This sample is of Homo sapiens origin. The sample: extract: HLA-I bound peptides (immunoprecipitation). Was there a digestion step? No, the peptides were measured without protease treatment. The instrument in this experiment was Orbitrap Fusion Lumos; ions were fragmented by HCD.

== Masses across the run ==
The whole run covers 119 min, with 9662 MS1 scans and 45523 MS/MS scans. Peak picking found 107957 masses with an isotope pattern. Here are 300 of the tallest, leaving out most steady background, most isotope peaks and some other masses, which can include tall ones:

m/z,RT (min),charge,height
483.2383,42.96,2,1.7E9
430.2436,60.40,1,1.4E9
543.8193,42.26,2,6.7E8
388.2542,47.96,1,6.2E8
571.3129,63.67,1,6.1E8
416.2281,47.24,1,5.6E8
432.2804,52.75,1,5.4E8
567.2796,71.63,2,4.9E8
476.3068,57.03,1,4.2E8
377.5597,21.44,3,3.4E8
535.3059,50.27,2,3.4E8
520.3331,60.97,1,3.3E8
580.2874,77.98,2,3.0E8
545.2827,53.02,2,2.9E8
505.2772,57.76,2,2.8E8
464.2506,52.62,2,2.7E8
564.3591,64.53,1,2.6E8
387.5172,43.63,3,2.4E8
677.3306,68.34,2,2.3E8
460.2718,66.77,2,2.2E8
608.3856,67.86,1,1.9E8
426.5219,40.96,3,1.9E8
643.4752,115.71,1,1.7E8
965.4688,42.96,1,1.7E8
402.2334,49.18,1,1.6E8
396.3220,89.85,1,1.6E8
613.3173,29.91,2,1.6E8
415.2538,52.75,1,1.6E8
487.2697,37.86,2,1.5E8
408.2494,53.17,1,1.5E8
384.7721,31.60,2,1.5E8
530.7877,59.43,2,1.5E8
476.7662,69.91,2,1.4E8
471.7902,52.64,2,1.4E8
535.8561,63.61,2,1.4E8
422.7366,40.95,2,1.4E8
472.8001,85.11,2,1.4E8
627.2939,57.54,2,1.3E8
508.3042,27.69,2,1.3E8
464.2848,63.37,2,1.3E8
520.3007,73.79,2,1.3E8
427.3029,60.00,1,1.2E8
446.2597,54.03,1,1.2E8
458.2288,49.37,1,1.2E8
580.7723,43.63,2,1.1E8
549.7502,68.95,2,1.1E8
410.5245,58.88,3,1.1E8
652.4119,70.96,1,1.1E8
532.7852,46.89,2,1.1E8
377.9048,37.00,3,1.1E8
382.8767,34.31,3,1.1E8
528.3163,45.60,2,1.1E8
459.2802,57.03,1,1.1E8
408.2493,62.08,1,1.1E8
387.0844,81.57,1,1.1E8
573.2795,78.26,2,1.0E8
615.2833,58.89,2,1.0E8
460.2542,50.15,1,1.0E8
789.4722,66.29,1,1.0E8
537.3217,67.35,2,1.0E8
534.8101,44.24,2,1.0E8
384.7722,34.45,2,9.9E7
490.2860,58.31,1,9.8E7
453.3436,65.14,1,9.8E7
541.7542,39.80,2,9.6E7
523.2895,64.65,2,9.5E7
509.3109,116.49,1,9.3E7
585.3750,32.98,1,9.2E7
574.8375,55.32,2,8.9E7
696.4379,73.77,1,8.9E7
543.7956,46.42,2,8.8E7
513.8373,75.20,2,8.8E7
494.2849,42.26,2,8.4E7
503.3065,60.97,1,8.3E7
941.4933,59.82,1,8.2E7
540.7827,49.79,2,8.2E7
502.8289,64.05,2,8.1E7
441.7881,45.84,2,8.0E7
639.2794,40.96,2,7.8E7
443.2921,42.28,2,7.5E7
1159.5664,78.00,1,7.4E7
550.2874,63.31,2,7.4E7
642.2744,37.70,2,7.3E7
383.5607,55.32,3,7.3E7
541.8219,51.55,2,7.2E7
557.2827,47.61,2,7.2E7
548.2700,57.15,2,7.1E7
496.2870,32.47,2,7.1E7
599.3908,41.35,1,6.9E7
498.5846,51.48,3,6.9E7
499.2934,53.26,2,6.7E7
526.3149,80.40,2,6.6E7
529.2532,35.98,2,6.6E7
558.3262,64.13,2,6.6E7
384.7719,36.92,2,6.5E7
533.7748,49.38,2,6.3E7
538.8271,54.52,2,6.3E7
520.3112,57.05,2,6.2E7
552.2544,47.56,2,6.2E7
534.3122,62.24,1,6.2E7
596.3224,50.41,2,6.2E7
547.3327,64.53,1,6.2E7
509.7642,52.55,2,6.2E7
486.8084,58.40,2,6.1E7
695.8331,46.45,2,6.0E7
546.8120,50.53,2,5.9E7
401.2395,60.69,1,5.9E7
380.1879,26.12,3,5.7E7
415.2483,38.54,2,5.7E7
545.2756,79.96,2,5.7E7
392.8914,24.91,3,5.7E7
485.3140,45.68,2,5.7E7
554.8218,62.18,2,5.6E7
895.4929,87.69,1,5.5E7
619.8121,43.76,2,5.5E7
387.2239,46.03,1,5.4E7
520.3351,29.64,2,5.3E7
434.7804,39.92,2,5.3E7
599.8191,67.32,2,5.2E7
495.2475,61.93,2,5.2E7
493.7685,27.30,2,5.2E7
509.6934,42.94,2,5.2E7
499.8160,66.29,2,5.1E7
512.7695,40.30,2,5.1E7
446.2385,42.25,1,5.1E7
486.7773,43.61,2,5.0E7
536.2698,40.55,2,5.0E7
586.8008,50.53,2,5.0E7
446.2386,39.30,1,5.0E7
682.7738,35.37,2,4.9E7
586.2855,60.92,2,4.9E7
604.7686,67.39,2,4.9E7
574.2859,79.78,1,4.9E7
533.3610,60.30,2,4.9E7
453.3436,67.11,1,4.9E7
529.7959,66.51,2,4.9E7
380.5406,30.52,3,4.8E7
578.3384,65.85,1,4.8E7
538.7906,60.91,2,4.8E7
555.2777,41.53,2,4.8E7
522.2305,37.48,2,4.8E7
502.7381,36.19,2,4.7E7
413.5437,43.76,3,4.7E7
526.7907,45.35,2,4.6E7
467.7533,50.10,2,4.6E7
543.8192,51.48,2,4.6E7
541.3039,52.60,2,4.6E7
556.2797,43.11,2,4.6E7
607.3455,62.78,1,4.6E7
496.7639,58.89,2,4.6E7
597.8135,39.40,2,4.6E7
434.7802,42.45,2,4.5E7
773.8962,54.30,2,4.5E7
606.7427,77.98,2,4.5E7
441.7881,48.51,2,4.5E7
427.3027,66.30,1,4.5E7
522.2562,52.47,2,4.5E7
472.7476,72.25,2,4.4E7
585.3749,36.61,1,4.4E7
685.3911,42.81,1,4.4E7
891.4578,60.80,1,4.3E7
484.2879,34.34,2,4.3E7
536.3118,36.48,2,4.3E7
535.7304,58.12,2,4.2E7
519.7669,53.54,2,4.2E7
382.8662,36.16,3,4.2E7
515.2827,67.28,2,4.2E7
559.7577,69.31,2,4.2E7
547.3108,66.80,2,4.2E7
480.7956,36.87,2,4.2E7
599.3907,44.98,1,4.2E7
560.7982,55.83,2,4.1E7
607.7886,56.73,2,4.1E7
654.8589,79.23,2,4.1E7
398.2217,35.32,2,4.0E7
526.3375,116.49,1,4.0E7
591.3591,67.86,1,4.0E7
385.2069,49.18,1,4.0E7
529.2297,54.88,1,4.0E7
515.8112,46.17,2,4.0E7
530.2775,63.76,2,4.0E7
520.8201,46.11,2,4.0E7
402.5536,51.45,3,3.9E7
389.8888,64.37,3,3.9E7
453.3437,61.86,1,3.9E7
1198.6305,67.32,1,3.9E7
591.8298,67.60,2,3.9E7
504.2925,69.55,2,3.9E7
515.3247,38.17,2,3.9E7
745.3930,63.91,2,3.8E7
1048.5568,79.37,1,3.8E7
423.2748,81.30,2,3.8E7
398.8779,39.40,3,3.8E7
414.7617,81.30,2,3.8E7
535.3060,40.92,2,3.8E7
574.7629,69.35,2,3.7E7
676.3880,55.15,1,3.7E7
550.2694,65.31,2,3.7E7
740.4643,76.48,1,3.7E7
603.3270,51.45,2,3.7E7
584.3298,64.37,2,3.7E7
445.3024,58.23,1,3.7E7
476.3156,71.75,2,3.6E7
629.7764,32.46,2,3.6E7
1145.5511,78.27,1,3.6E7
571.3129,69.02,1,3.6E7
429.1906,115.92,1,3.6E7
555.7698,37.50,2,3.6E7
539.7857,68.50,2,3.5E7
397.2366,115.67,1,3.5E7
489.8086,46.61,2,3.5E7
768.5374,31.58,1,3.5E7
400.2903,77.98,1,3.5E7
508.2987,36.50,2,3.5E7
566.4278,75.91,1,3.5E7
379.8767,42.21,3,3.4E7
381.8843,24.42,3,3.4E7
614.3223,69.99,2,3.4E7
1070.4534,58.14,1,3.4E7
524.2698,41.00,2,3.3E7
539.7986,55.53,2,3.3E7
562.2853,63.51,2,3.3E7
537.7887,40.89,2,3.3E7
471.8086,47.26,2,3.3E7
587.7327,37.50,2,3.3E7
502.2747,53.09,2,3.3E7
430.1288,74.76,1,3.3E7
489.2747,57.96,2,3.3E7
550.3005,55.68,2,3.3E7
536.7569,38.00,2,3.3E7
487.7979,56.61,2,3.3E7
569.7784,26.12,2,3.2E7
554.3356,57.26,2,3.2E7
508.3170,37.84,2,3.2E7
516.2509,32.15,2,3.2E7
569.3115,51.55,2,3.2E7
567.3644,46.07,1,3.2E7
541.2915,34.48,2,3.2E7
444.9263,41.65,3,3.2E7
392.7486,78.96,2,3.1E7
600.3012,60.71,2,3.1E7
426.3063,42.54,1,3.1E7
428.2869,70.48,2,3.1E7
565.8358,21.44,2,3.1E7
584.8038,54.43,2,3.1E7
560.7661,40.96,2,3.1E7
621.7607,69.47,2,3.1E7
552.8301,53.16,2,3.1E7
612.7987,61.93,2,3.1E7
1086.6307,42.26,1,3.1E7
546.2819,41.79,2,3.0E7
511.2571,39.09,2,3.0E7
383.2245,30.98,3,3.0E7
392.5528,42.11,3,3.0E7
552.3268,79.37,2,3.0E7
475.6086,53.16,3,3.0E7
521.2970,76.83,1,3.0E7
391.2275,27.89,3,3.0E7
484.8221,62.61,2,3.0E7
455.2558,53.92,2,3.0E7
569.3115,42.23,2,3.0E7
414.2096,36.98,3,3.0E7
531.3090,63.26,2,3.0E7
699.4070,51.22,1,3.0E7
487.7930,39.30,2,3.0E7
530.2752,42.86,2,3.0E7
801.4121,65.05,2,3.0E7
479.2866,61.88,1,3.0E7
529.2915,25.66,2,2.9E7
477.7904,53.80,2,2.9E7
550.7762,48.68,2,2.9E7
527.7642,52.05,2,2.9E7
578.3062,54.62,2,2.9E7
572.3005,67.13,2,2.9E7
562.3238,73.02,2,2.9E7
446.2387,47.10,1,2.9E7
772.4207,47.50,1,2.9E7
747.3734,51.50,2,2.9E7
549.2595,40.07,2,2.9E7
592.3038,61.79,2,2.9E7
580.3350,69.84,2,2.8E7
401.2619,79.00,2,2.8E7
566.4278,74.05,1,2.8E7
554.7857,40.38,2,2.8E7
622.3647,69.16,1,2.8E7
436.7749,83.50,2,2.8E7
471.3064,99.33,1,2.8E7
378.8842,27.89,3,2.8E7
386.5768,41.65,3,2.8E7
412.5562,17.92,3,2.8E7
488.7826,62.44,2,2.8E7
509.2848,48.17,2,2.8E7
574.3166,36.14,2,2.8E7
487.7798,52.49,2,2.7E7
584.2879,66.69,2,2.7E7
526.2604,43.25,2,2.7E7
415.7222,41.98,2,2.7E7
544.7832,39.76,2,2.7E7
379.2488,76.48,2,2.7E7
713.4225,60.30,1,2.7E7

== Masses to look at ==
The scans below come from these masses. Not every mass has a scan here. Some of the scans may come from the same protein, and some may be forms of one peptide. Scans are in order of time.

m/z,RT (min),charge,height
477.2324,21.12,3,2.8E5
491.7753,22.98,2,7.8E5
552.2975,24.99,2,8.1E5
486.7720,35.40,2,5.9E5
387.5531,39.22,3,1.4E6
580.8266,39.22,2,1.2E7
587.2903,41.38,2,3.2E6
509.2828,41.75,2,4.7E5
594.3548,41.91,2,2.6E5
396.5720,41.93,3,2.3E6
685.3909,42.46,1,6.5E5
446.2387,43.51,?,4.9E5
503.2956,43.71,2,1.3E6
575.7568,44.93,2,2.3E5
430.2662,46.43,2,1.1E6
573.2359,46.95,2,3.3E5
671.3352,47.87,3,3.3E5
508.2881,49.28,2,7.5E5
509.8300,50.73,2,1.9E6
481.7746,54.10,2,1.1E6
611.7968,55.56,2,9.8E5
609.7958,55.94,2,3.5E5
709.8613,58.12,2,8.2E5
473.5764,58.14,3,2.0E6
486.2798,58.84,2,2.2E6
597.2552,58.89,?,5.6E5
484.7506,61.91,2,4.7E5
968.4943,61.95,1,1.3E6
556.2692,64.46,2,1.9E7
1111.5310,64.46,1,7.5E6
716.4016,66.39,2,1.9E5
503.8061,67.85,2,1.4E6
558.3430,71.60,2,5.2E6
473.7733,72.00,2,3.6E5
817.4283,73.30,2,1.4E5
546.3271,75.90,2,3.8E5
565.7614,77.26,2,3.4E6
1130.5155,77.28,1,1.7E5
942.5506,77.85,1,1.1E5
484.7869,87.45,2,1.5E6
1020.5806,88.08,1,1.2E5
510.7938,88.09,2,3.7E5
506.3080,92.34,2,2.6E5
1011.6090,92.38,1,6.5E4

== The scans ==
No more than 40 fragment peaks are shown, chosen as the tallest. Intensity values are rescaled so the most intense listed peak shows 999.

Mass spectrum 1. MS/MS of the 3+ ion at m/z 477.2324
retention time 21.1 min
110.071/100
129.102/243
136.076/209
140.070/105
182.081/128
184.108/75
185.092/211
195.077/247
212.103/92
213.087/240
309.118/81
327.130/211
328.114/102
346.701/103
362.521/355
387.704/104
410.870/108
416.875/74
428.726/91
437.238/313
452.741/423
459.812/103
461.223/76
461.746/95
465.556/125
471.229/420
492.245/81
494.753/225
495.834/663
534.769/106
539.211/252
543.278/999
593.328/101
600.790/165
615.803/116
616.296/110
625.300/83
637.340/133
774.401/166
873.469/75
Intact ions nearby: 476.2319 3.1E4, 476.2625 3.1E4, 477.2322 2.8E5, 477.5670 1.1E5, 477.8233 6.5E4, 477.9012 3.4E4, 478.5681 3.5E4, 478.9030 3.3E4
Fragment assignments: y1 (182.081), y5 (637.340), y6 (774.401), y6²⁺ (387.704), y7 (873.469), y7²⁺ (437.238), y8²⁺ (494.753), y9²⁺ (543.278), y9³⁺ (362.521), y10²⁺ (600.790), y7-NH3²⁺ (428.726), y9-NH3²⁺ (534.769), b2-H2O (212.103), b2-NH3 (213.087), b3-H2O (327.130), b3-NH3 (328.114), b5-H2O (539.211), b11-H2O²⁺ (615.803), b11-NH3²⁺ (616.296), precursor-H2O³⁺ (471.229), immonium H (110.071), immonium Y (136.076)
Peptide call: QTDPDVHRNGKY
Est. probability: 99%
Protein: Coiled-coil domain-containing protein 110 (CCDC110, Q8TBZ0)

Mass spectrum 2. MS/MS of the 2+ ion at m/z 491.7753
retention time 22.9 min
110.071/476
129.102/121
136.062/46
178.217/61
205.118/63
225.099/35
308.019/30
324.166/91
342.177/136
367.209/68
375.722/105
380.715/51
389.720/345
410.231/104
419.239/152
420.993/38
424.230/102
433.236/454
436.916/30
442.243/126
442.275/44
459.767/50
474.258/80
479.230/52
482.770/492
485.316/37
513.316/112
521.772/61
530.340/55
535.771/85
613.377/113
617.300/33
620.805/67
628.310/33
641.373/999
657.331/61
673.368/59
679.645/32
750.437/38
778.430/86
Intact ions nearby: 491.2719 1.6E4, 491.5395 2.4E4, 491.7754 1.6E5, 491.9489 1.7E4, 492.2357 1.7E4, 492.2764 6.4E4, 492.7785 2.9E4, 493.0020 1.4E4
Fragment assignments: y2 (205.118), y3 (342.177), b4 (442.275), b5 (513.316), b6 (641.373), b7 (778.430), b7²⁺ (389.720), b8²⁺ (433.236), y3-H2O (324.166), b7-H2O²⁺ (380.715), b8-H2O²⁺ (424.230), a5 (485.316), a6 (613.377), a7 (750.437), precursor-H2O²⁺ (482.770), int HS (225.099), immonium H (110.071)
Peptide call: RITAAQHSV
Est. probability: 98%
Protein: Phosphatidylinositol-binding clathrin assembly protein (PICALM, Q13492)

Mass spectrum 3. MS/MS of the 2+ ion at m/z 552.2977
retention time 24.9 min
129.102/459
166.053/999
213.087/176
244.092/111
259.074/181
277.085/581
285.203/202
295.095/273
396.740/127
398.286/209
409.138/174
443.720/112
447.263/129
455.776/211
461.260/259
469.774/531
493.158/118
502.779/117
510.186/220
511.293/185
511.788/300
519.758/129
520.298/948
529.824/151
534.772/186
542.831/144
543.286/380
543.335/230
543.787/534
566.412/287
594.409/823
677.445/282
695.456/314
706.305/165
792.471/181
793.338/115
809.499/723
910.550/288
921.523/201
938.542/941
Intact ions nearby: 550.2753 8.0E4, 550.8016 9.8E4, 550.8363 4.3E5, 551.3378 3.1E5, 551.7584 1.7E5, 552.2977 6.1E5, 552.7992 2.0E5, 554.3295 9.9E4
Fragment assignments: y1 (166.053), y2 (295.095), y3 (409.138), y4 (510.186), y6 (706.305), b2 (285.203), b3 (398.286), b5 (594.409), b6 (695.456), b7 (809.499), b8 (938.542), b8²⁺ (469.774), y2-H2O (277.085), y4-NH3 (493.158), b6-H2O (677.445), b7-NH3 (792.471), b7-NH3²⁺ (396.740), b8-NH3 (921.523), b8-NH3²⁺ (461.260), a5 (566.412), a8 (910.550), precursor-CH4SO²⁺ (520.298), precursor-NH3²⁺ (543.787), int NE (244.092)
Peptide call: KRLPVTNEM[Oxidation]
Est. probability: 99%
Protein: Dynamin-1-like protein (DNM1L, O00429)

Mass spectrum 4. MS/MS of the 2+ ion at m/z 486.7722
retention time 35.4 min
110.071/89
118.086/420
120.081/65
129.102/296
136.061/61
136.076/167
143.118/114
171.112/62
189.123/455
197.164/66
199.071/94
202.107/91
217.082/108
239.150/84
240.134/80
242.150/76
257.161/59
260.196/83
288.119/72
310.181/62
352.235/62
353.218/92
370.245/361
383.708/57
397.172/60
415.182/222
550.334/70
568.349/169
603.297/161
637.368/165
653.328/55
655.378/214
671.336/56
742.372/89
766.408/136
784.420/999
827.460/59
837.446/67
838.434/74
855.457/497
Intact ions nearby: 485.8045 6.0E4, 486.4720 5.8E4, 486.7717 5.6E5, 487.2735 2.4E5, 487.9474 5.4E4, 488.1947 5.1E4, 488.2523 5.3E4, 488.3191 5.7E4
Fragment assignments: y1 (118.086), y2 (189.123), y6 (603.297), b2 (257.161), b3 (370.245), b5 (568.349), b6 (655.378), b7 (784.420), b8 (855.457), y2-H2O (171.112), b2-H2O (239.150), b2-NH3 (240.134), b3-H2O (352.235), b3-NH3 (353.218), b5-H2O (550.334), b6-H2O (637.368), b7-H2O (766.408), b7-H2O²⁺ (383.708), b8-H2O (837.446), b8-NH3 (838.434), a8 (827.460), int SE-H2O (199.071), int SE (217.082), int QL (242.150), int SEA (288.119), int PTSE (415.182)
Peptide call: KQLPTSEAV
Est. probability: 99%
Protein: SUN domain-containing protein 1 (SUN1, O94901)

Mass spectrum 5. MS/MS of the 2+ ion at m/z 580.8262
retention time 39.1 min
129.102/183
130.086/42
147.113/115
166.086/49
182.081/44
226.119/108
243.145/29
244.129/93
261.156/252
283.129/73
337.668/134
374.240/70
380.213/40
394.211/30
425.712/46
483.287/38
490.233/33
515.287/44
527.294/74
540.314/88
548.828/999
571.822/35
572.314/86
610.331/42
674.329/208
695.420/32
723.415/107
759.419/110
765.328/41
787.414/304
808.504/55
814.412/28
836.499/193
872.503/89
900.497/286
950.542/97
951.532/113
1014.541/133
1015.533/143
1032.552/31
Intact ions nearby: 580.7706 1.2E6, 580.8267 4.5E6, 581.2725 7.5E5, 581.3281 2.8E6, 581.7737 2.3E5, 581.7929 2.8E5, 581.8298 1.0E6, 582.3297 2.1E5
Fragment assignments: y1 (147.113), y2 (261.156), y3 (374.240), b4 (527.294), b5 (674.329), b5²⁺ (337.668), b6 (787.414), b6²⁺ (394.211), b7 (900.497), b8 (1014.541), y1-H2O (129.102), y1-NH3 (130.086), y2-H2O (243.145), y2-NH3 (244.129), b5-CH4SO (610.331), b6-CH4SO (723.415), b7-CH4SO (836.499), b8-CH4SO (950.542), a6 (759.419), a7 (872.503), precursor-CH4SO²⁺ (548.828), precursor-H2O²⁺ (571.822), precursor-NH3²⁺ (572.314)
Peptide call: RQLEM[Oxidation]ILNK
Est. probability: 99%
Protein: Aldo-keto reductase family 1 member C1 (AKR1C1, Q04828) (or a close relative)

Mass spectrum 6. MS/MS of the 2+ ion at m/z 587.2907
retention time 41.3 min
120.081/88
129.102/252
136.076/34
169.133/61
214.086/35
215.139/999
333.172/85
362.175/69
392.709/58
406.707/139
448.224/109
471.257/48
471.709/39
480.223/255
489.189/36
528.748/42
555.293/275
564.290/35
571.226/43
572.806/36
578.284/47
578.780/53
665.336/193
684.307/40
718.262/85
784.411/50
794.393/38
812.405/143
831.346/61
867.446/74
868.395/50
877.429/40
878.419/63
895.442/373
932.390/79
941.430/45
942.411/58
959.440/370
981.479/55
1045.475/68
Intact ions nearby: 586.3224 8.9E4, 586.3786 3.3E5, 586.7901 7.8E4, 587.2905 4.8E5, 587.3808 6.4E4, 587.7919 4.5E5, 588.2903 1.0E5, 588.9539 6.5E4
Fragment assignments: y2 (215.139), y3 (362.175), y8 (932.390), y9 (1045.475), b4 (471.257), b6 (665.336), b6²⁺ (333.172), b7 (812.405), b7²⁺ (406.707), b8 (959.440), b8²⁺ (480.223), b9²⁺ (528.748), y8-CH4SO (868.395), y9-CH4SO (981.479), b7-H2O (794.393), b8-CH4SO (895.442), b8-H2O (941.430), b8-NH3 (942.411), b8-NH3²⁺ (471.709), a7 (784.411), precursor-CH4SO²⁺ (555.293), precursor-H2O²⁺ (578.284), precursor-NH3²⁺ (578.780), int GHFM[Oxidation] (489.189), immonium F (120.081)
Peptide call: KLNDGHFM[Oxidation]PV
Est. probability: 99%
Protein: Aldo-keto reductase family 1 member C1 (AKR1C1, Q04828) (or a close relative)

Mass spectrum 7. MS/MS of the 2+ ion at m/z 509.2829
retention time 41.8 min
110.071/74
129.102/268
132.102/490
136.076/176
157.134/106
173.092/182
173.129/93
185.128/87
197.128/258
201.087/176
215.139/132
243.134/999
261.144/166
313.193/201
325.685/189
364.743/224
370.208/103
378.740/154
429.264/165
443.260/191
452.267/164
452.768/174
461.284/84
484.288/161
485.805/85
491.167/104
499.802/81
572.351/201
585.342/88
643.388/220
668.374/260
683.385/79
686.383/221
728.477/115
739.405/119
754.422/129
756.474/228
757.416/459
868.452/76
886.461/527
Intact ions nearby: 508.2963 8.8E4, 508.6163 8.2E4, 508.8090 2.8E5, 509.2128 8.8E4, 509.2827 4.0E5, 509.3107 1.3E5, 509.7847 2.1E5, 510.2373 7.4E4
Fragment assignments: y1 (132.102), y2 (261.144), b4 (484.288), b6 (686.383), b7 (757.416), b8 (886.461), y2-H2O (243.134), b6-H2O (668.374), b7-H2O (739.405), b7-H2O²⁺ (370.208), b8-H2O (868.452), int TA (173.092), int IT-H2O (197.128), int AE (201.087), int IT (215.139)
Peptide call: KQNITTAEI
Est. probability: 99%
Protein: ADP-ribosylation factor-like protein 16 (ARL16, Q0P5N6)

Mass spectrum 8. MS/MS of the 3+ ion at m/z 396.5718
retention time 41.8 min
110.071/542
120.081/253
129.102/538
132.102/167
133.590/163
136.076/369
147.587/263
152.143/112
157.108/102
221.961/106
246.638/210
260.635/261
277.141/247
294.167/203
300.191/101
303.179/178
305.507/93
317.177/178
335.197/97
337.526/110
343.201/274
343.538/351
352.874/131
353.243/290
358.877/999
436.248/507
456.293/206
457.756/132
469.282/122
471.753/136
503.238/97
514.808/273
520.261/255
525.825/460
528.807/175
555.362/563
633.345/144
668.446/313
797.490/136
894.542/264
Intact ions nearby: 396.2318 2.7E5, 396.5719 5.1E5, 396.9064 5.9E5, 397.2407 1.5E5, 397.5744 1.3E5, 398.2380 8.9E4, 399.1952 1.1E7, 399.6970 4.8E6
Fragment assignments: y1 (132.102), y3 (300.191), y4 (456.293), y5 (555.362), y6 (668.446), y7 (797.490), y8 (894.542), y9²⁺ (525.825), b2 (294.167), b2²⁺ (147.587), b4 (520.261), b4²⁺ (260.635), b5 (633.345), b5²⁺ (317.177), b9²⁺ (528.807), b2-NH3 (277.141), b4-NH3 (503.238), b7-NH3²⁺ (436.248), immonium H (110.071)
Peptide call: HRPELVRPAL
Est. probability: 99%
Protein: Aldo-keto reductase family 1 member C1 (AKR1C1, Q04828) (or a close relative)

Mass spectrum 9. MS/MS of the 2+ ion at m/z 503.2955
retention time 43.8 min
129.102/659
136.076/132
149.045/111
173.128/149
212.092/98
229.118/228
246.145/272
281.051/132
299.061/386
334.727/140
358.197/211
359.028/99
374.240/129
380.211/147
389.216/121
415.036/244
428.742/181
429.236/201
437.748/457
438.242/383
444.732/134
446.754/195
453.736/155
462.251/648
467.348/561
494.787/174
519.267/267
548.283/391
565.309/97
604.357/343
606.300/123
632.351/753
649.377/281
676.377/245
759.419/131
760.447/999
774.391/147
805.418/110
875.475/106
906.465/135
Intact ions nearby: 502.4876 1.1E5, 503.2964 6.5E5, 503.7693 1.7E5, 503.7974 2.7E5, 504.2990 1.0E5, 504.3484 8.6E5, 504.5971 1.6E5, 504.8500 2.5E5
Fragment assignments: y2 (246.145), y3 (374.240), b5 (519.267), b6 (632.351), b7 (760.447), b8²⁺ (437.748), y2-NH3 (229.118), b8-H2O²⁺ (428.742), b8-NH3²⁺ (429.236), a6 (604.357), precursor-NH3²⁺ (494.787)
Peptide call: GRSAFIKNI
Est. probability: 98%
Protein: p21-activated protein kinase-interacting protein 1 (PAK1IP1, Q9NWT1)

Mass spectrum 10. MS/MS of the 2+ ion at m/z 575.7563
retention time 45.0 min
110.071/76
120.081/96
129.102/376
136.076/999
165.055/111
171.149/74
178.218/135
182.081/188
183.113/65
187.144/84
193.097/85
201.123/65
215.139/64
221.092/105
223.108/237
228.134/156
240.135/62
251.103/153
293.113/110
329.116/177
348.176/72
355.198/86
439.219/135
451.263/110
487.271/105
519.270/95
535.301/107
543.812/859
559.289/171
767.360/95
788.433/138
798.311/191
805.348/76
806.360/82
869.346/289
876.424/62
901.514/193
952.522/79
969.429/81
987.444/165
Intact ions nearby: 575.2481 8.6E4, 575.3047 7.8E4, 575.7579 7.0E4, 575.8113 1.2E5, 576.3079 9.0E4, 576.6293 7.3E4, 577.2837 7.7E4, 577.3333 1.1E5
Fragment assignments: y1 (182.081), y3 (439.219), y6 (767.360), y8 (987.444), b2 (221.092), b8 (969.429), y2-H2O (293.113), a2 (193.097), immonium Y (136.076)
Peptide call: YGYDNVKEY
Est. probability: 90%
Protein: Cell division cycle-associated 7-like protein (CDCA7L, Q96GN5)

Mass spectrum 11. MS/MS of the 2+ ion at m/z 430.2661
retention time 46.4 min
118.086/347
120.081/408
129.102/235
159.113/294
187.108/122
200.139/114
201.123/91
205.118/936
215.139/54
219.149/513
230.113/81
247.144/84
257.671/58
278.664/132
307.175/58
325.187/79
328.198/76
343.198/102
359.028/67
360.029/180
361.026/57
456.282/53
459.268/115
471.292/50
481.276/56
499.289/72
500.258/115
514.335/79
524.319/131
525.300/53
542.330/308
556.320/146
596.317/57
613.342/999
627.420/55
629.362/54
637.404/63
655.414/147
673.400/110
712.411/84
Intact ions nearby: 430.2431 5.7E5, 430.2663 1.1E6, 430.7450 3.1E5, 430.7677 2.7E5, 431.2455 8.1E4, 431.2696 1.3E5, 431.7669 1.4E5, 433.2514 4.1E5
Fragment assignments: none
Peptide call: unidentified

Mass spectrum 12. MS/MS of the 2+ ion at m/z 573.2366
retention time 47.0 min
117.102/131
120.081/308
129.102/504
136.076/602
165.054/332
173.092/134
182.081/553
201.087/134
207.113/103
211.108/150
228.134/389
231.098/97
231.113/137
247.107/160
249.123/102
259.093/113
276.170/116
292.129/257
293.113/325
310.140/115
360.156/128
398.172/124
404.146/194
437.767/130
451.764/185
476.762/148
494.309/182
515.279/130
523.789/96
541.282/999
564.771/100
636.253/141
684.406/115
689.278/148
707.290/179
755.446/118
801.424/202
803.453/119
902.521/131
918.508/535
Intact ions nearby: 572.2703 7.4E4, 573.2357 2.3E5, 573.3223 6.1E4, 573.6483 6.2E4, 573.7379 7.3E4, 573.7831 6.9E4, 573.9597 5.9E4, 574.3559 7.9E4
Fragment assignments: y1 (182.081), y2 (310.140), b2 (249.123), b5 (636.253), b6 (707.290), y2-H2O (292.129), y2-NH3 (293.113), b2-H2O (231.113), b3-H2O (360.156), b6-H2O (689.278), immonium F (120.081), immonium Y (136.076)
Peptide call: FTEEEAEQY
Est. probability: 99%
Protein: Zinc finger BED domain-containing protein 4 (ZBED4, O75132)

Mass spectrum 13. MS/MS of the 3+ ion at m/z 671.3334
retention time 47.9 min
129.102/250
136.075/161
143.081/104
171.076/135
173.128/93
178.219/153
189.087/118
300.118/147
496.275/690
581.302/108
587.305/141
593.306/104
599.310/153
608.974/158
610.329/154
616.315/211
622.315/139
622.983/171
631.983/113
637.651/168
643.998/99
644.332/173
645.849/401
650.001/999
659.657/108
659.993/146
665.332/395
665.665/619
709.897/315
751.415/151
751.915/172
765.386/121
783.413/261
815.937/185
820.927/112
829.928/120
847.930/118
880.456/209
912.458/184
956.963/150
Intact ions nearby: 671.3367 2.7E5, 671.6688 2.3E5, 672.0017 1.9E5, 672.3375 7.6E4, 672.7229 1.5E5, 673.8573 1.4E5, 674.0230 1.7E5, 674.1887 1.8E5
Fragment assignments: y8²⁺ (496.275), y10²⁺ (610.329), y11²⁺ (645.849), y12²⁺ (709.897), y13²⁺ (783.413), y14²⁺ (847.930), y15²⁺ (912.458), y16³⁺ (637.651), b2 (189.087), y13-CH4SO²⁺ (751.415), y14-CH4SO²⁺ (815.937), y15-CH4SO²⁺ (880.456), b2-H2O (171.076), b3-H2O (300.118), precursor-CH4SO³⁺ (650.001), precursor-H2O³⁺ (665.332), immonium Y (136.075), precursor-H2O³⁺ M+1 (665.665), y13-CH4SO²⁺ M+1 (751.915)
Peptide call: TSEEM[Oxidation]KAIDGLNRNVRY
Est. probability: 90%
Protein: Aldo-keto reductase family 1 member C1 (AKR1C1, Q04828) (or a close relative)

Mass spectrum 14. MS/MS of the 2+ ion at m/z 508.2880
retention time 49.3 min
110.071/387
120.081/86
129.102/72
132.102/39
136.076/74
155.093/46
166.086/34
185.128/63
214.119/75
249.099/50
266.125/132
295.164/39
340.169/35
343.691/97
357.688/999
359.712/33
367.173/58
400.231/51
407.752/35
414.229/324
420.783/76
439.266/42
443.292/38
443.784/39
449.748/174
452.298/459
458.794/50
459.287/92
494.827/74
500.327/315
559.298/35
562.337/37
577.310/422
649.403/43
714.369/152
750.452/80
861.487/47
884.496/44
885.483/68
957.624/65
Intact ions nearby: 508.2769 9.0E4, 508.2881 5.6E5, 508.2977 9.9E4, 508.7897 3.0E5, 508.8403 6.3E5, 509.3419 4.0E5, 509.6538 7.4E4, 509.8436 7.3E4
Fragment assignments: y4 (439.266), y6 (649.403), y7 (750.452), b2 (266.125), b3 (367.173), b5 (577.310), b6 (714.369), b6²⁺ (357.688), b7²⁺ (414.229), b8²⁺ (449.748), y8-NH3 (861.487), b2-NH3 (249.099), b5-H2O (559.298), int LA (185.128), immonium H (110.071)
Peptide call: HQTPLHLAV
Est. probability: 99%
Protein: Nuclear factor NF-kappa-B p100 subunit (NFKB2, Q00653)

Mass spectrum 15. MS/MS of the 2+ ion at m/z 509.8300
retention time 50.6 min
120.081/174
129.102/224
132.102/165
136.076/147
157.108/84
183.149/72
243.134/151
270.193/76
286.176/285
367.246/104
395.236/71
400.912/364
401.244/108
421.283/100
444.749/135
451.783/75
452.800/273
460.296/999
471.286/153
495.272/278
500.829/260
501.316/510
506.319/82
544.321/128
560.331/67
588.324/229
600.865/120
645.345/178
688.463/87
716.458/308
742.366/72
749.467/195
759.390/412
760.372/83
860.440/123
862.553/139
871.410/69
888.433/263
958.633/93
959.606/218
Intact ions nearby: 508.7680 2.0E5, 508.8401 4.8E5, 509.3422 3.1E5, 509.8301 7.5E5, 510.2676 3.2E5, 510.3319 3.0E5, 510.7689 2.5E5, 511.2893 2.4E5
Fragment assignments: y3 (286.176), y7 (749.467), y8 (862.553), b2 (270.193), b3 (367.246), b4-NH3 (506.319), b6-NH3 (716.458), precursor-H2O²⁺ (500.829), precursor-NH3²⁺ (501.316)
Peptide call: RLPRPLPAV
Est. probability: 99%
Protein: Alpha-N-acetylglucosaminidase (NAGLU, P54802)

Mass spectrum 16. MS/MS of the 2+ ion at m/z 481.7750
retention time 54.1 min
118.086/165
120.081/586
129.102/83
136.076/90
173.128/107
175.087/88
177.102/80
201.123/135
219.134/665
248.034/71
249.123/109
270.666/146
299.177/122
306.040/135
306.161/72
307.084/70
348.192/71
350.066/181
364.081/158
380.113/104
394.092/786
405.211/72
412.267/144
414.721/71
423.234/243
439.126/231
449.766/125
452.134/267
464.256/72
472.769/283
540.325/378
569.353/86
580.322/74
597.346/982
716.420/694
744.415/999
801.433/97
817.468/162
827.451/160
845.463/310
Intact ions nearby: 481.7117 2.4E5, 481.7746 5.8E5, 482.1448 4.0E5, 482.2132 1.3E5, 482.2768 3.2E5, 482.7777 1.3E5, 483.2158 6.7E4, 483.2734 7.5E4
Fragment assignments: y1 (118.086), y2 (219.134), b4 (412.267), b5 (540.325), b5²⁺ (270.666), b6 (597.346), b6²⁺ (299.177), b7 (744.415), b8 (845.463), b8²⁺ (423.234), y2-H2O (201.123), y3-H2O (348.192), y4-H2O (405.211), b6-NH3 (580.322), b8-H2O (827.451), b8-NH3²⁺ (414.721), a6 (569.353), a7 (716.420), a8 (817.468), precursor-H2O²⁺ (472.769), int FT (249.123), immonium F (120.081)
Peptide call: RIAAQGFTV
Est. probability: 99%
Protein: HIG1 domain family member 2A, mitochondrial (HIGD2A, Q9BW72)

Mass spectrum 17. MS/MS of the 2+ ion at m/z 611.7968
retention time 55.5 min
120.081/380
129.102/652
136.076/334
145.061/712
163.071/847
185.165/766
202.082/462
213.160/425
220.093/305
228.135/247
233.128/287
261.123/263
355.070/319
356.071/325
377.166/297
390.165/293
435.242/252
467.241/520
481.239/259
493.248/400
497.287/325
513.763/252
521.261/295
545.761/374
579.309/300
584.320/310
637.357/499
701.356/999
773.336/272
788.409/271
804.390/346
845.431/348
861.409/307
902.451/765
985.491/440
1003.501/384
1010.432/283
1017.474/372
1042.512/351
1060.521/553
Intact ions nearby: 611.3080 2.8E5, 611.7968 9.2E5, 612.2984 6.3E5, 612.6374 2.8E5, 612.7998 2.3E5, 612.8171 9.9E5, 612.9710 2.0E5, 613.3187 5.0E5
Fragment assignments: y2 (163.071), y3 (220.093), y11 (1010.432), b2 (213.160), b4 (497.287), b5 (584.320), b7 (788.409), b8 (845.431), b9 (902.451), b10 (1003.501), b11 (1060.521), y2-H2O (145.061), y3-H2O (202.082), b10-H2O (985.491), b10-H2O²⁺ (493.248), b11-H2O (1042.512), a2 (185.165), immonium F (120.081)
Peptide call: LVFHSFGGGTGSG
Est. probability: 99%
Protein: Tubulin alpha-1B chain (TUBA1B, P68363) (or a close relative)

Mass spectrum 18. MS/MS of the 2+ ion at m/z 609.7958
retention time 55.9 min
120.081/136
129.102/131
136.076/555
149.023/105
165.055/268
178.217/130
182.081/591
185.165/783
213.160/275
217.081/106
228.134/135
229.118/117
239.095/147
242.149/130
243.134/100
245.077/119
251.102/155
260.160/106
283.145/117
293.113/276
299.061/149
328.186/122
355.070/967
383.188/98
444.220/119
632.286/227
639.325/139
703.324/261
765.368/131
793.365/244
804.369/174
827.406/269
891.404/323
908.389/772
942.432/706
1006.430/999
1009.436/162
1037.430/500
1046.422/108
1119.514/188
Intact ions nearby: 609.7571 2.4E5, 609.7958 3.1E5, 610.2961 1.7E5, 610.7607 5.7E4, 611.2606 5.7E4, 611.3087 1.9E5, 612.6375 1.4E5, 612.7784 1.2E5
Fragment assignments: y1 (182.081), y4 (632.286), y5 (703.324), y6 (804.369), y7 (891.404), y8 (1006.430), y9 (1119.514), b2 (213.160), b3 (328.186), y5-CH4SO (639.325), y7-CH4SO (827.406), y8-CH4SO (942.432), a2 (185.165), int LD (229.118), immonium F (120.081), immonium Y (136.076)
Peptide call: VLDSTAFM[Oxidation]RY
Est. probability: 99%
Protein: Probable tRNA methyltransferase 9B (TRMT9B, Q9P272)
Probable co-eluting peptide: ATDRWYDEY [z=2] - b4 (444.220), b6 (793.365), b7 (908.389), b8 (1037.430), y7 (1046.422)

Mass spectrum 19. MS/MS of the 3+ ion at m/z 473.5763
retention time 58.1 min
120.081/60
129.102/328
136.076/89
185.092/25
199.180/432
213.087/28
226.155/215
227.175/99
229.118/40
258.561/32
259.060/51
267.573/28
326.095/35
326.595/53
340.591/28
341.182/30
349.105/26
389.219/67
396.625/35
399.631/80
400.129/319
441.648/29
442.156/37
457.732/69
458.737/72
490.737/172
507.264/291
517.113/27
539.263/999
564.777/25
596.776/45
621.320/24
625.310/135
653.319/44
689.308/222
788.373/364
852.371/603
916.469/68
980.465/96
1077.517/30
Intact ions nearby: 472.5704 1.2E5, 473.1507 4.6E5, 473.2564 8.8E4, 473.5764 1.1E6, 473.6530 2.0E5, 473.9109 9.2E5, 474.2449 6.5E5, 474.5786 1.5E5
Fragment assignments: y5 (689.308), y6 (852.371), y7 (980.465), y7²⁺ (490.737), y8 (1077.517), y8²⁺ (539.263), y9²⁺ (596.776), y10²⁺ (653.319), b2 (227.175), y5-CH4SO (625.310), y6-CH4SO (788.373), y7-CH4SO (916.469), y8-CH4SO²⁺ (507.264), y9-CH4SO²⁺ (564.777), y10-CH4SO²⁺ (621.320), b8-H2O²⁺ (458.737), a2 (199.180), int DP-CO (185.092), int DP (213.087), int PK (226.155), int LD (229.118), int DPK (341.182), int PKY (389.219), immonium F (120.081), immonium Y (136.076)
Peptide call: LLDPKYGM[Oxidation]FRY
Est. probability: 99%
Protein: Probable E3 ubiquitin-protein ligase HERC4 (HERC4, Q5GLZ8)

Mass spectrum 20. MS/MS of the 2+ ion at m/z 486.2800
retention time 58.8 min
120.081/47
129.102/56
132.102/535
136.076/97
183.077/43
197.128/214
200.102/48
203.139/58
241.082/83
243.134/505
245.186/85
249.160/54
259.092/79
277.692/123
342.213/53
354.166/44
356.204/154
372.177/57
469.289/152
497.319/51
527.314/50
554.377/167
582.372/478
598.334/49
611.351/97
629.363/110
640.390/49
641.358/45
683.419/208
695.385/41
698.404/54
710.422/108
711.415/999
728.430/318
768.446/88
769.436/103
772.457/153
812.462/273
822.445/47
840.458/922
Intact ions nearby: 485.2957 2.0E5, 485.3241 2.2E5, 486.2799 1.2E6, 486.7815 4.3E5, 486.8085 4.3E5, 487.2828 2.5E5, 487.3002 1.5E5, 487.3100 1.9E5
Fragment assignments: y1 (132.102), y6 (772.457), b2 (200.102), b3 (356.204), b4 (469.289), b5 (582.372), b6 (711.415), b7 (840.458), y2-H2O (243.134), y3-H2O (372.177), b2-NH3 (183.077), b7-H2O (822.445), a5 (554.377), a6 (683.419), a7 (812.462), int EE-H2O (241.082), int EE (259.092)
Peptide call: AQRLLEEI
Est. probability: 99%
Protein: Serum response factor-binding protein 1 (SRFBP1, Q8NEF9)

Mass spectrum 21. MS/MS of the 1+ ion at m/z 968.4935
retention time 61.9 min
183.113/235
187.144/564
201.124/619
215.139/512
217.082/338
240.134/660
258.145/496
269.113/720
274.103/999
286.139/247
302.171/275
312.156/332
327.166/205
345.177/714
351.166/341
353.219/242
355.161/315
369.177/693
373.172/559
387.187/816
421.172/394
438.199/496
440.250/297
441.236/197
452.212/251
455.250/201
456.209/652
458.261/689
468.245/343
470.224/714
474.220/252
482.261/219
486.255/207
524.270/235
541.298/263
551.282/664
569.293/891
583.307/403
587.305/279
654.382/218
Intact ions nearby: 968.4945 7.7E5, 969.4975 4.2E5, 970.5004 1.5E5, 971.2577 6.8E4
Fragment assignments: y2 (269.113), b2 (201.124), b4 (387.187), b5 (486.255), b6 (587.305), b4-H2O (369.177), b5-H2O (468.245), b6-H2O (569.293), a3 (302.171), a5 (458.261), int GVT-H2O (240.134), int GVT (258.145), int SEG (274.103), int EGV (286.139), int SEGV (373.172)
Peptide call: LSEGVTISY
Est. probability: 99%
Protein: Integrin beta-1 (ITGB1, P05556)

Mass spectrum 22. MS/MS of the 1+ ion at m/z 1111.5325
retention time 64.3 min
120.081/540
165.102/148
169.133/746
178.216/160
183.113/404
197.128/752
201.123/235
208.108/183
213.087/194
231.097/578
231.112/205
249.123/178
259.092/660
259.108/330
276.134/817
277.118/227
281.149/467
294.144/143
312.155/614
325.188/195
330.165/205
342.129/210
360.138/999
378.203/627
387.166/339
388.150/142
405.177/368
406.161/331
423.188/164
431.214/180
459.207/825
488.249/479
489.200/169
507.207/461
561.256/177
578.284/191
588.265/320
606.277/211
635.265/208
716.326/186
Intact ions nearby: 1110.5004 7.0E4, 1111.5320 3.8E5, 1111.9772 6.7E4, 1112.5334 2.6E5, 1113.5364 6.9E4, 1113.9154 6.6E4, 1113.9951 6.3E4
Fragment assignments: y2 (281.149), y3 (378.203), b2 (201.123), b3 (330.165), b4 (459.207), b5 (606.277), y4-H2O (488.249), b5-H2O (588.265), b6-H2O (716.326), a4 (431.214), a5 (578.284), int QPV (325.188), int TEE-H2O (342.129), int TEE (360.138), int EFQ-H2O (387.166), int EEF-H2O (388.150), int EFQ (405.177), int EEF (406.161), int TEEF (507.207), immonium F (120.081)
Peptide call: VTEEFQPVY
Est. probability: 99%
Protein: Integrin beta-1 (ITGB1, P05556)

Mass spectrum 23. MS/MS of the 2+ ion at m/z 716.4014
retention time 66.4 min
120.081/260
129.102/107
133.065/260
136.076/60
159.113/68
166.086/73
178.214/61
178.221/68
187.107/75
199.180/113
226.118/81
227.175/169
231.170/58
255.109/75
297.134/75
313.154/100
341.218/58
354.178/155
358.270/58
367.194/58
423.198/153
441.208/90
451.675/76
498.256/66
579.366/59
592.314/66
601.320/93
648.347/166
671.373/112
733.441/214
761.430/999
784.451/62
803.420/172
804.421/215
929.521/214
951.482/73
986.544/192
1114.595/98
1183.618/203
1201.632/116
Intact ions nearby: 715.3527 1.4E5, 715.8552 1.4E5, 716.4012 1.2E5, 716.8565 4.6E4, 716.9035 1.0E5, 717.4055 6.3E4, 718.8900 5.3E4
Fragment assignments: y2 (231.170), y7 (671.373), y8 (784.451), b5 (648.347), b6 (761.430), b8 (929.521), b9 (986.544), b10 (1114.595), b11 (1201.632), b11²⁺ (601.320), b11-H2O (1183.618), b11-H2O²⁺ (592.314), a6 (733.441), int SV-CO (159.113), int SV (187.107), int PAG (226.118), int PAGQ (354.178), int PAGQS (441.208), immonium Y (136.076)
Peptide call: RNITYLPAGQSVL
Est. probability: 99%
Protein: Prohibitin 1 (PHB1, P35232)

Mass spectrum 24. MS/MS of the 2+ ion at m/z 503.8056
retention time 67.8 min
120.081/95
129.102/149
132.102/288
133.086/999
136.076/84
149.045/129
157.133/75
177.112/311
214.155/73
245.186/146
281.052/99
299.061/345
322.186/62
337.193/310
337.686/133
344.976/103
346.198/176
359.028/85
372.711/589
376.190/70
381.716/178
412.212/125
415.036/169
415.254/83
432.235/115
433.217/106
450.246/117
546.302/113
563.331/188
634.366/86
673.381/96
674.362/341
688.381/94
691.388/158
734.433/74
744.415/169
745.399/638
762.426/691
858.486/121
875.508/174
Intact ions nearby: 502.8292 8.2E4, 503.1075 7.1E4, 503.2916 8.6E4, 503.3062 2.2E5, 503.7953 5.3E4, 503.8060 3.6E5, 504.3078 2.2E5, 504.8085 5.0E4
Fragment assignments: y1 (132.102), y2 (245.186), b4 (450.246), b5 (563.331), b6 (691.388), b6²⁺ (346.198), b7 (762.426), b7²⁺ (381.716), b8 (875.508), b4-H2O (432.235), b4-NH3 (433.217), b5-NH3 (546.302), b6-H2O (673.381), b6-NH3 (674.362), b6-H2O²⁺ (337.193), b6-NH3²⁺ (337.686), b7-H2O (744.415), b7-NH3 (745.399), b7-H2O²⁺ (372.711), b8-NH3 (858.486), a2 (214.155), a7 (734.433), int LAH (322.186)
Peptide call: QLAHIQALI
Est. probability: 99%
Protein: Keratin, type I cytoskeletal 19 (KRT19, P08727) (or a close relative)

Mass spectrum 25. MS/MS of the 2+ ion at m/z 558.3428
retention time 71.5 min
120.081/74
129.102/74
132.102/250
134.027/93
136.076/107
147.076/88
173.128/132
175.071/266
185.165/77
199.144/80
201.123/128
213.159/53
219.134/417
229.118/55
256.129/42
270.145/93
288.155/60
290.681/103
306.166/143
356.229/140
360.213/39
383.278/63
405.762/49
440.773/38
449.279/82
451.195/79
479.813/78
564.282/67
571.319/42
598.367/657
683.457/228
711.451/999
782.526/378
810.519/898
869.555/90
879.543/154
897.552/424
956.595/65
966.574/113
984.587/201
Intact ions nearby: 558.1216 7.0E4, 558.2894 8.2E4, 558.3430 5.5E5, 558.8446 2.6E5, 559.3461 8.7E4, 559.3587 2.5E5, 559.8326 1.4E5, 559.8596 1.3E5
Fragment assignments: y1 (132.102), y2 (219.134), y3 (306.166), b3 (383.278), b5 (598.367), b6 (711.451), b6²⁺ (356.229), b7 (810.519), b7²⁺ (405.762), b8 (897.552), b8²⁺ (449.279), b9 (984.587), y2-H2O (201.123), y3-H2O (288.155), b5-H2O²⁺ (290.681), b8-H2O (879.543), b9-H2O (966.574), a6 (683.457), a7 (782.526), a8 (869.555), a9 (956.595), int SS-CO (147.076), int SS (175.071), int IV-CO (185.165), int IV (213.159)
Peptide call: RLISQIVSSI
Est. probability: 99%
Protein: Tubulin alpha-1B chain (TUBA1B, P68363) (or a close relative)

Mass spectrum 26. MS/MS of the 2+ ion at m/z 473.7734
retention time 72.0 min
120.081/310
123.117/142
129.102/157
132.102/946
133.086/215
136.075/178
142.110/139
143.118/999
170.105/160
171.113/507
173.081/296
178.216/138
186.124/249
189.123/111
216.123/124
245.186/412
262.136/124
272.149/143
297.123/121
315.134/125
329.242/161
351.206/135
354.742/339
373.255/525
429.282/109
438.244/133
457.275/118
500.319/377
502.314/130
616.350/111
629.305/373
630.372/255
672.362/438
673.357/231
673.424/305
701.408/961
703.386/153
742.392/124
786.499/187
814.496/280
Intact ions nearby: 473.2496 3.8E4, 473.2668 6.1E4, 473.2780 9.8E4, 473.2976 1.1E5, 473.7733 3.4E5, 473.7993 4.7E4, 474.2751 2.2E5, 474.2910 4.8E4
Fragment assignments: none
Peptide call: unassigned

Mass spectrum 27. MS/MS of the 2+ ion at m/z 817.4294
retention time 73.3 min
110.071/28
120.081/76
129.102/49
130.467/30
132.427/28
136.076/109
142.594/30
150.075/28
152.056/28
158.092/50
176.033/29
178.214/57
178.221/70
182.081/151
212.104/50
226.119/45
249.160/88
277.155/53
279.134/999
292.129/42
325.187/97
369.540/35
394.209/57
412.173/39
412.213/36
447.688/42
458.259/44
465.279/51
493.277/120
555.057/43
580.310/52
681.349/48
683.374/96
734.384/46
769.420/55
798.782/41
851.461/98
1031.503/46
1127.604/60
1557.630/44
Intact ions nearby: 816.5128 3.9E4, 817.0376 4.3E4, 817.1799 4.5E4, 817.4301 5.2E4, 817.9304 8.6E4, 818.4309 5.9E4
Fragment assignments: y1 (182.081), y2 (279.134), b2 (277.155), b7 (769.420), b11 (1127.604), a2 (249.160), int PQ (226.119), int PQV (325.187), int PAPQ (394.209), int PAPQV (493.277), int PAPQVS (580.310), immonium Y (136.076)
Peptide call: IYPAPQVSTAVVEPY
Est. probability: 90%
Protein: Tubulin alpha-1B chain (TUBA1B, P68363) (or a close relative)

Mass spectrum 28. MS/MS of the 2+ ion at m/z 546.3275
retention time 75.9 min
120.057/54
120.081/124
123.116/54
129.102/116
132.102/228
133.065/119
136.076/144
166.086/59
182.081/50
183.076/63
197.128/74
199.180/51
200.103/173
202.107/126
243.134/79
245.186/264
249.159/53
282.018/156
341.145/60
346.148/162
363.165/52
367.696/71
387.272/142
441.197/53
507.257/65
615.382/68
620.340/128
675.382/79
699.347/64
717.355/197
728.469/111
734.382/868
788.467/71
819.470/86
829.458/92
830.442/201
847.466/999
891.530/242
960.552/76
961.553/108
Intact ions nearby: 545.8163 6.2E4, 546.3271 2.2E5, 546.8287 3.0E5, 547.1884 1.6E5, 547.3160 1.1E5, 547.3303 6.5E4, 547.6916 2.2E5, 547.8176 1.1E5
Fragment assignments: y1 (132.102), y2 (245.186), b4 (507.257), b5 (620.340), b6 (734.382), b6²⁺ (367.696), b7 (847.466), b8 (960.552), b6-NH3 (717.355), b7-H2O (829.458), b7-NH3 (830.442), a7 (819.470), immonium Y (136.076)
Peptide call: KQYSLNIIL
Est. probability: 95%
Protein: Nucleotide sugar transporter SLC35D2 (SLC35D2, Q76EJ3)

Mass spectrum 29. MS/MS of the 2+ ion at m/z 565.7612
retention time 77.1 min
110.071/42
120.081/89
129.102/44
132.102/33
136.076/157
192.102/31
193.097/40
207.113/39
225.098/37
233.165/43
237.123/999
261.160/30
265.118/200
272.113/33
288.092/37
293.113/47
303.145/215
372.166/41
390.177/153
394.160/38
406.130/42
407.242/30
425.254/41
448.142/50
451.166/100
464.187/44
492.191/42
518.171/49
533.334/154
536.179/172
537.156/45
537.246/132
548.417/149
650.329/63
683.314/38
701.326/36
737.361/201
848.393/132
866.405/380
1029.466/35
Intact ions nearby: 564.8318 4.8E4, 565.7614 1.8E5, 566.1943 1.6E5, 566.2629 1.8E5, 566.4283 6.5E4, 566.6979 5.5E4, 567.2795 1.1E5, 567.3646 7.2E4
Fragment assignments: y2 (303.145), y3 (390.177), y4 (537.246), y5 (650.329), y6 (737.361), y7 (866.405), y8 (1029.466), b2 (265.118), b3 (394.160), y3-H2O (372.166), y7-H2O (848.393), a2 (237.123), int SH (225.098), int IF-CO (233.165), int IF (261.160), int YE (293.113), immonium H (110.071), immonium F (120.081), immonium Y (136.076)
Peptide call: TYESIFSHF
Est. probability: 99%
Protein: Interleukin-10 receptor subunit alpha (IL10RA, Q13651)

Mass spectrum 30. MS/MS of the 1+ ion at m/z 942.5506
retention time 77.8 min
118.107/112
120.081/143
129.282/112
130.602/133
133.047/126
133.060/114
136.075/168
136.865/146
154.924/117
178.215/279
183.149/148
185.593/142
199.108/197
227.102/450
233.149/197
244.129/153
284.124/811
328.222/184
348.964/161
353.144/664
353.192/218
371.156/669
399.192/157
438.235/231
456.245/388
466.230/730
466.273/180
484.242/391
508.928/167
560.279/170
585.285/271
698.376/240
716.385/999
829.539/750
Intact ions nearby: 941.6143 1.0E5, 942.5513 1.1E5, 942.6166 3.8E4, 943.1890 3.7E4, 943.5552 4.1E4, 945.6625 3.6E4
Fragment assignments: b2 (227.102), b3 (284.124), b4 (371.156), b5 (484.242), b6 (585.285), b7 (698.376), b4-H2O (353.144), b5-H2O (466.230), a2 (199.108), a5 (456.245), int ITL (328.222)
Peptide call: PEGSITLII
Est. probability: 90%
Protein: Inter-alpha-trypsin inhibitor heavy chain H4 (ITIH4, Q3T052, Bos taurus), a common contaminant

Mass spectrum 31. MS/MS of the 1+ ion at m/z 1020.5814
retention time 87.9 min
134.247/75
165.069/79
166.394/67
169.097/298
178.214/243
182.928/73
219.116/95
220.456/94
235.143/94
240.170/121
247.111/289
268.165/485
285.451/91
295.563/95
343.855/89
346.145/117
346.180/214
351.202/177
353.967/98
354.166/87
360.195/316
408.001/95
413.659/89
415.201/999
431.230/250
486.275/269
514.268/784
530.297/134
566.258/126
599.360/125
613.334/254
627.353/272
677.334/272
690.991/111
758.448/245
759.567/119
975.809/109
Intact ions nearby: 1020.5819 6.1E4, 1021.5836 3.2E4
Fragment assignments: y7 (758.448), b3 (360.195), b4 (431.230), b5 (530.297), b6 (677.334), b6-CH4SO (613.334), a2 (235.143)
Peptide call: VYPAVM[Oxidation]VLL
Est. probability: 99%
Protein: Limb region 1 protein homolog (LMBR1, Q8WVP7)

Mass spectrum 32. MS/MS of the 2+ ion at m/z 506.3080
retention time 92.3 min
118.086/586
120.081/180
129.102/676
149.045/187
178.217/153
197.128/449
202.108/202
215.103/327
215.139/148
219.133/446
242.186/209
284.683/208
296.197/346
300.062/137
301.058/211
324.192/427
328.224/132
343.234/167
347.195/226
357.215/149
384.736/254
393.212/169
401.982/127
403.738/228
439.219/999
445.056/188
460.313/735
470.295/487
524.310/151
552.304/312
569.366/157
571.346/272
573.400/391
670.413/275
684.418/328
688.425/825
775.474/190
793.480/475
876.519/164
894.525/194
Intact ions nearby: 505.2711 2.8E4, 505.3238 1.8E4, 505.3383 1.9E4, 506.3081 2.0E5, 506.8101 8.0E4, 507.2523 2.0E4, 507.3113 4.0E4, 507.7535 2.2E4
Fragment assignments: y1 (118.086), y2 (219.133), y4 (460.313), y5 (573.400), y6 (688.425), b3 (324.192), b4 (439.219), b5 (552.304), b7 (793.480), b8 (894.525), y6-H2O (670.413), b7-H2O (775.474), b8-H2O (876.519), a2 (197.128), a3 (296.197), a5 (524.310), int VD (215.103), int LT (215.139), int LK (242.186), int KLT (343.234), int DLK (357.215), int DLKL (470.295)
Peptide call: [Gln->pyro-Glu]-QLVDLKLTV
Est. probability: 99%
Protein: Microtubule-associated protein RP/EB family member 3 (MAPRE3, Q9UPY8)

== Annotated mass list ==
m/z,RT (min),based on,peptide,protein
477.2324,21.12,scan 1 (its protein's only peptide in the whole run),QTDPDVHRNGKY,CCDC110 (rests on one peptide)
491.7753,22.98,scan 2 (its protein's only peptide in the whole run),RITAAQHSV,PICALM (rests on one peptide)
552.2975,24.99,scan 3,KRLPVTNEM[Oxidation],DNM1L
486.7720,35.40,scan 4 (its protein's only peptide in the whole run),KQLPTSEAV,SUN1 (rests on one peptide)
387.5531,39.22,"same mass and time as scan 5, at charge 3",RQLEM[Oxidation]ILNK,AKR1C1 (or a close relative)
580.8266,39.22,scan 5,RQLEM[Oxidation]ILNK,AKR1C1 (or a close relative)
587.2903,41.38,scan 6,KLNDGHFM[Oxidation]PV,AKR1C1 (or a close relative)
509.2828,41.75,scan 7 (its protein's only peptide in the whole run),KQNITTAEI,ARL16 (rests on one peptide)
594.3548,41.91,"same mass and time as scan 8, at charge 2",HRPELVRPAL,AKR1C1 (or a close relative)
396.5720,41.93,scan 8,HRPELVRPAL,AKR1C1 (or a close relative)
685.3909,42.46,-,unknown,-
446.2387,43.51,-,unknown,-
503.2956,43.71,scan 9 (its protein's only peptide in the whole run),GRSAFIKNI,PAK1IP1 (rests on one peptide)
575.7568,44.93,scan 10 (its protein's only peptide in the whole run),YGYDNVKEY,CDCA7L (rests on one peptide)
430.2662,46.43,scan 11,unknown,-
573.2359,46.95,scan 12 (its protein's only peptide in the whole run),FTEEEAEQY,ZBED4 (rests on one peptide)
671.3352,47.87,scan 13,TSEEM[Oxidation]KAIDGLNRNVRY,AKR1C1 (or a close relative)
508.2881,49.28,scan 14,HQTPLHLAV,NFKB2
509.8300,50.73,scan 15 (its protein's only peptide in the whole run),RLPRPLPAV,NAGLU (rests on one peptide)
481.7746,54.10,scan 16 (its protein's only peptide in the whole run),RIAAQGFTV,HIGD2A (rests on one peptide)
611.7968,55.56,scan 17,LVFHSFGGGTGSG,TUBA1B (or a close relative)
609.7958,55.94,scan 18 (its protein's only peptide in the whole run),VLDSTAFM[Oxidation]RY,TRMT9B (rests on one peptide)
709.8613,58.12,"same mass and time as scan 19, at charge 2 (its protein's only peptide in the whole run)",LLDPKYGM[Oxidation]FRY,HERC4 (rests on one peptide)
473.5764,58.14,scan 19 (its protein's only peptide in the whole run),LLDPKYGM[Oxidation]FRY,HERC4 (rests on one peptide)
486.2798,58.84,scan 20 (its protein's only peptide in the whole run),AQRLLEEI,SRFBP1 (rests on one peptide)
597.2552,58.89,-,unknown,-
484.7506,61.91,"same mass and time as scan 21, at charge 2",LSEGVTISY,ITGB1
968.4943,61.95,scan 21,LSEGVTISY,ITGB1
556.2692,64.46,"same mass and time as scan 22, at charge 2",VTEEFQPVY,ITGB1
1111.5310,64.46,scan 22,VTEEFQPVY,ITGB1
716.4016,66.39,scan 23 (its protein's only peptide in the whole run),RNITYLPAGQSVL,PHB1 (rests on one peptide)
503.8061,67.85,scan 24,QLAHIQALI,KRT19 (or a close relative)
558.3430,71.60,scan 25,RLISQIVSSI,TUBA1B (or a close relative)
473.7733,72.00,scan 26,unknown,-
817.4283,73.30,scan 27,IYPAPQVSTAVVEPY,TUBA1B (or a close relative)
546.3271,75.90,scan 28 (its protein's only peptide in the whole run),KQYSLNIIL,SLC35D2 (rests on one peptide)
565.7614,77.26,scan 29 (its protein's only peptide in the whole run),TYESIFSHF,IL10RA (rests on one peptide)
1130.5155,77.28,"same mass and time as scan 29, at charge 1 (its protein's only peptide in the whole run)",TYESIFSHF,IL10RA (rests on one peptide)
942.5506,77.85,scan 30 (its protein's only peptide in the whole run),PEGSITLII,"ITIH4 of Bos taurus, a contaminant (rests on one peptide)"
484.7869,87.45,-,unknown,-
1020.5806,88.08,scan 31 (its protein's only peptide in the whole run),VYPAVM[Oxidation]VLL,LMBR1 (rests on one peptide)
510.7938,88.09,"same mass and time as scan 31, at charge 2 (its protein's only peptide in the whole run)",VYPAVM[Oxidation]VLL,LMBR1 (rests on one peptide)
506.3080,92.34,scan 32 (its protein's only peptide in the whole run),[Gln->pyro-Glu]-QLVDLKLTV,MAPRE3 (rests on one peptide)
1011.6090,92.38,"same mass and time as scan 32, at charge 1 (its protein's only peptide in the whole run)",[Gln->pyro-Glu]-QLVDLKLTV,MAPRE3 (rests on one peptide)

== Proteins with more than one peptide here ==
- Scans 5, 6, 8 and 13: 4 peptides of Aldo-keto reductase family 1 member C1 (AKR1C1, Q04828). These scans cover residues 9-18, 90-99, 171-179 and 289-305 of its 323 residues. Each could also come from a close relative.
- Scans 17, 25 and 27: 3 peptides of Tubulin alpha-1B chain (TUBA1B, P68363). These scans cover residues 136-148, 171-185 and 229-238 of its 451 residues. Each could also come from a close relative.
- Scans 21 and 22: 2 peptides of Integrin beta-1 (ITGB1, P05556). These scans cover residues 337-345 and 389-397 of its 798 residues.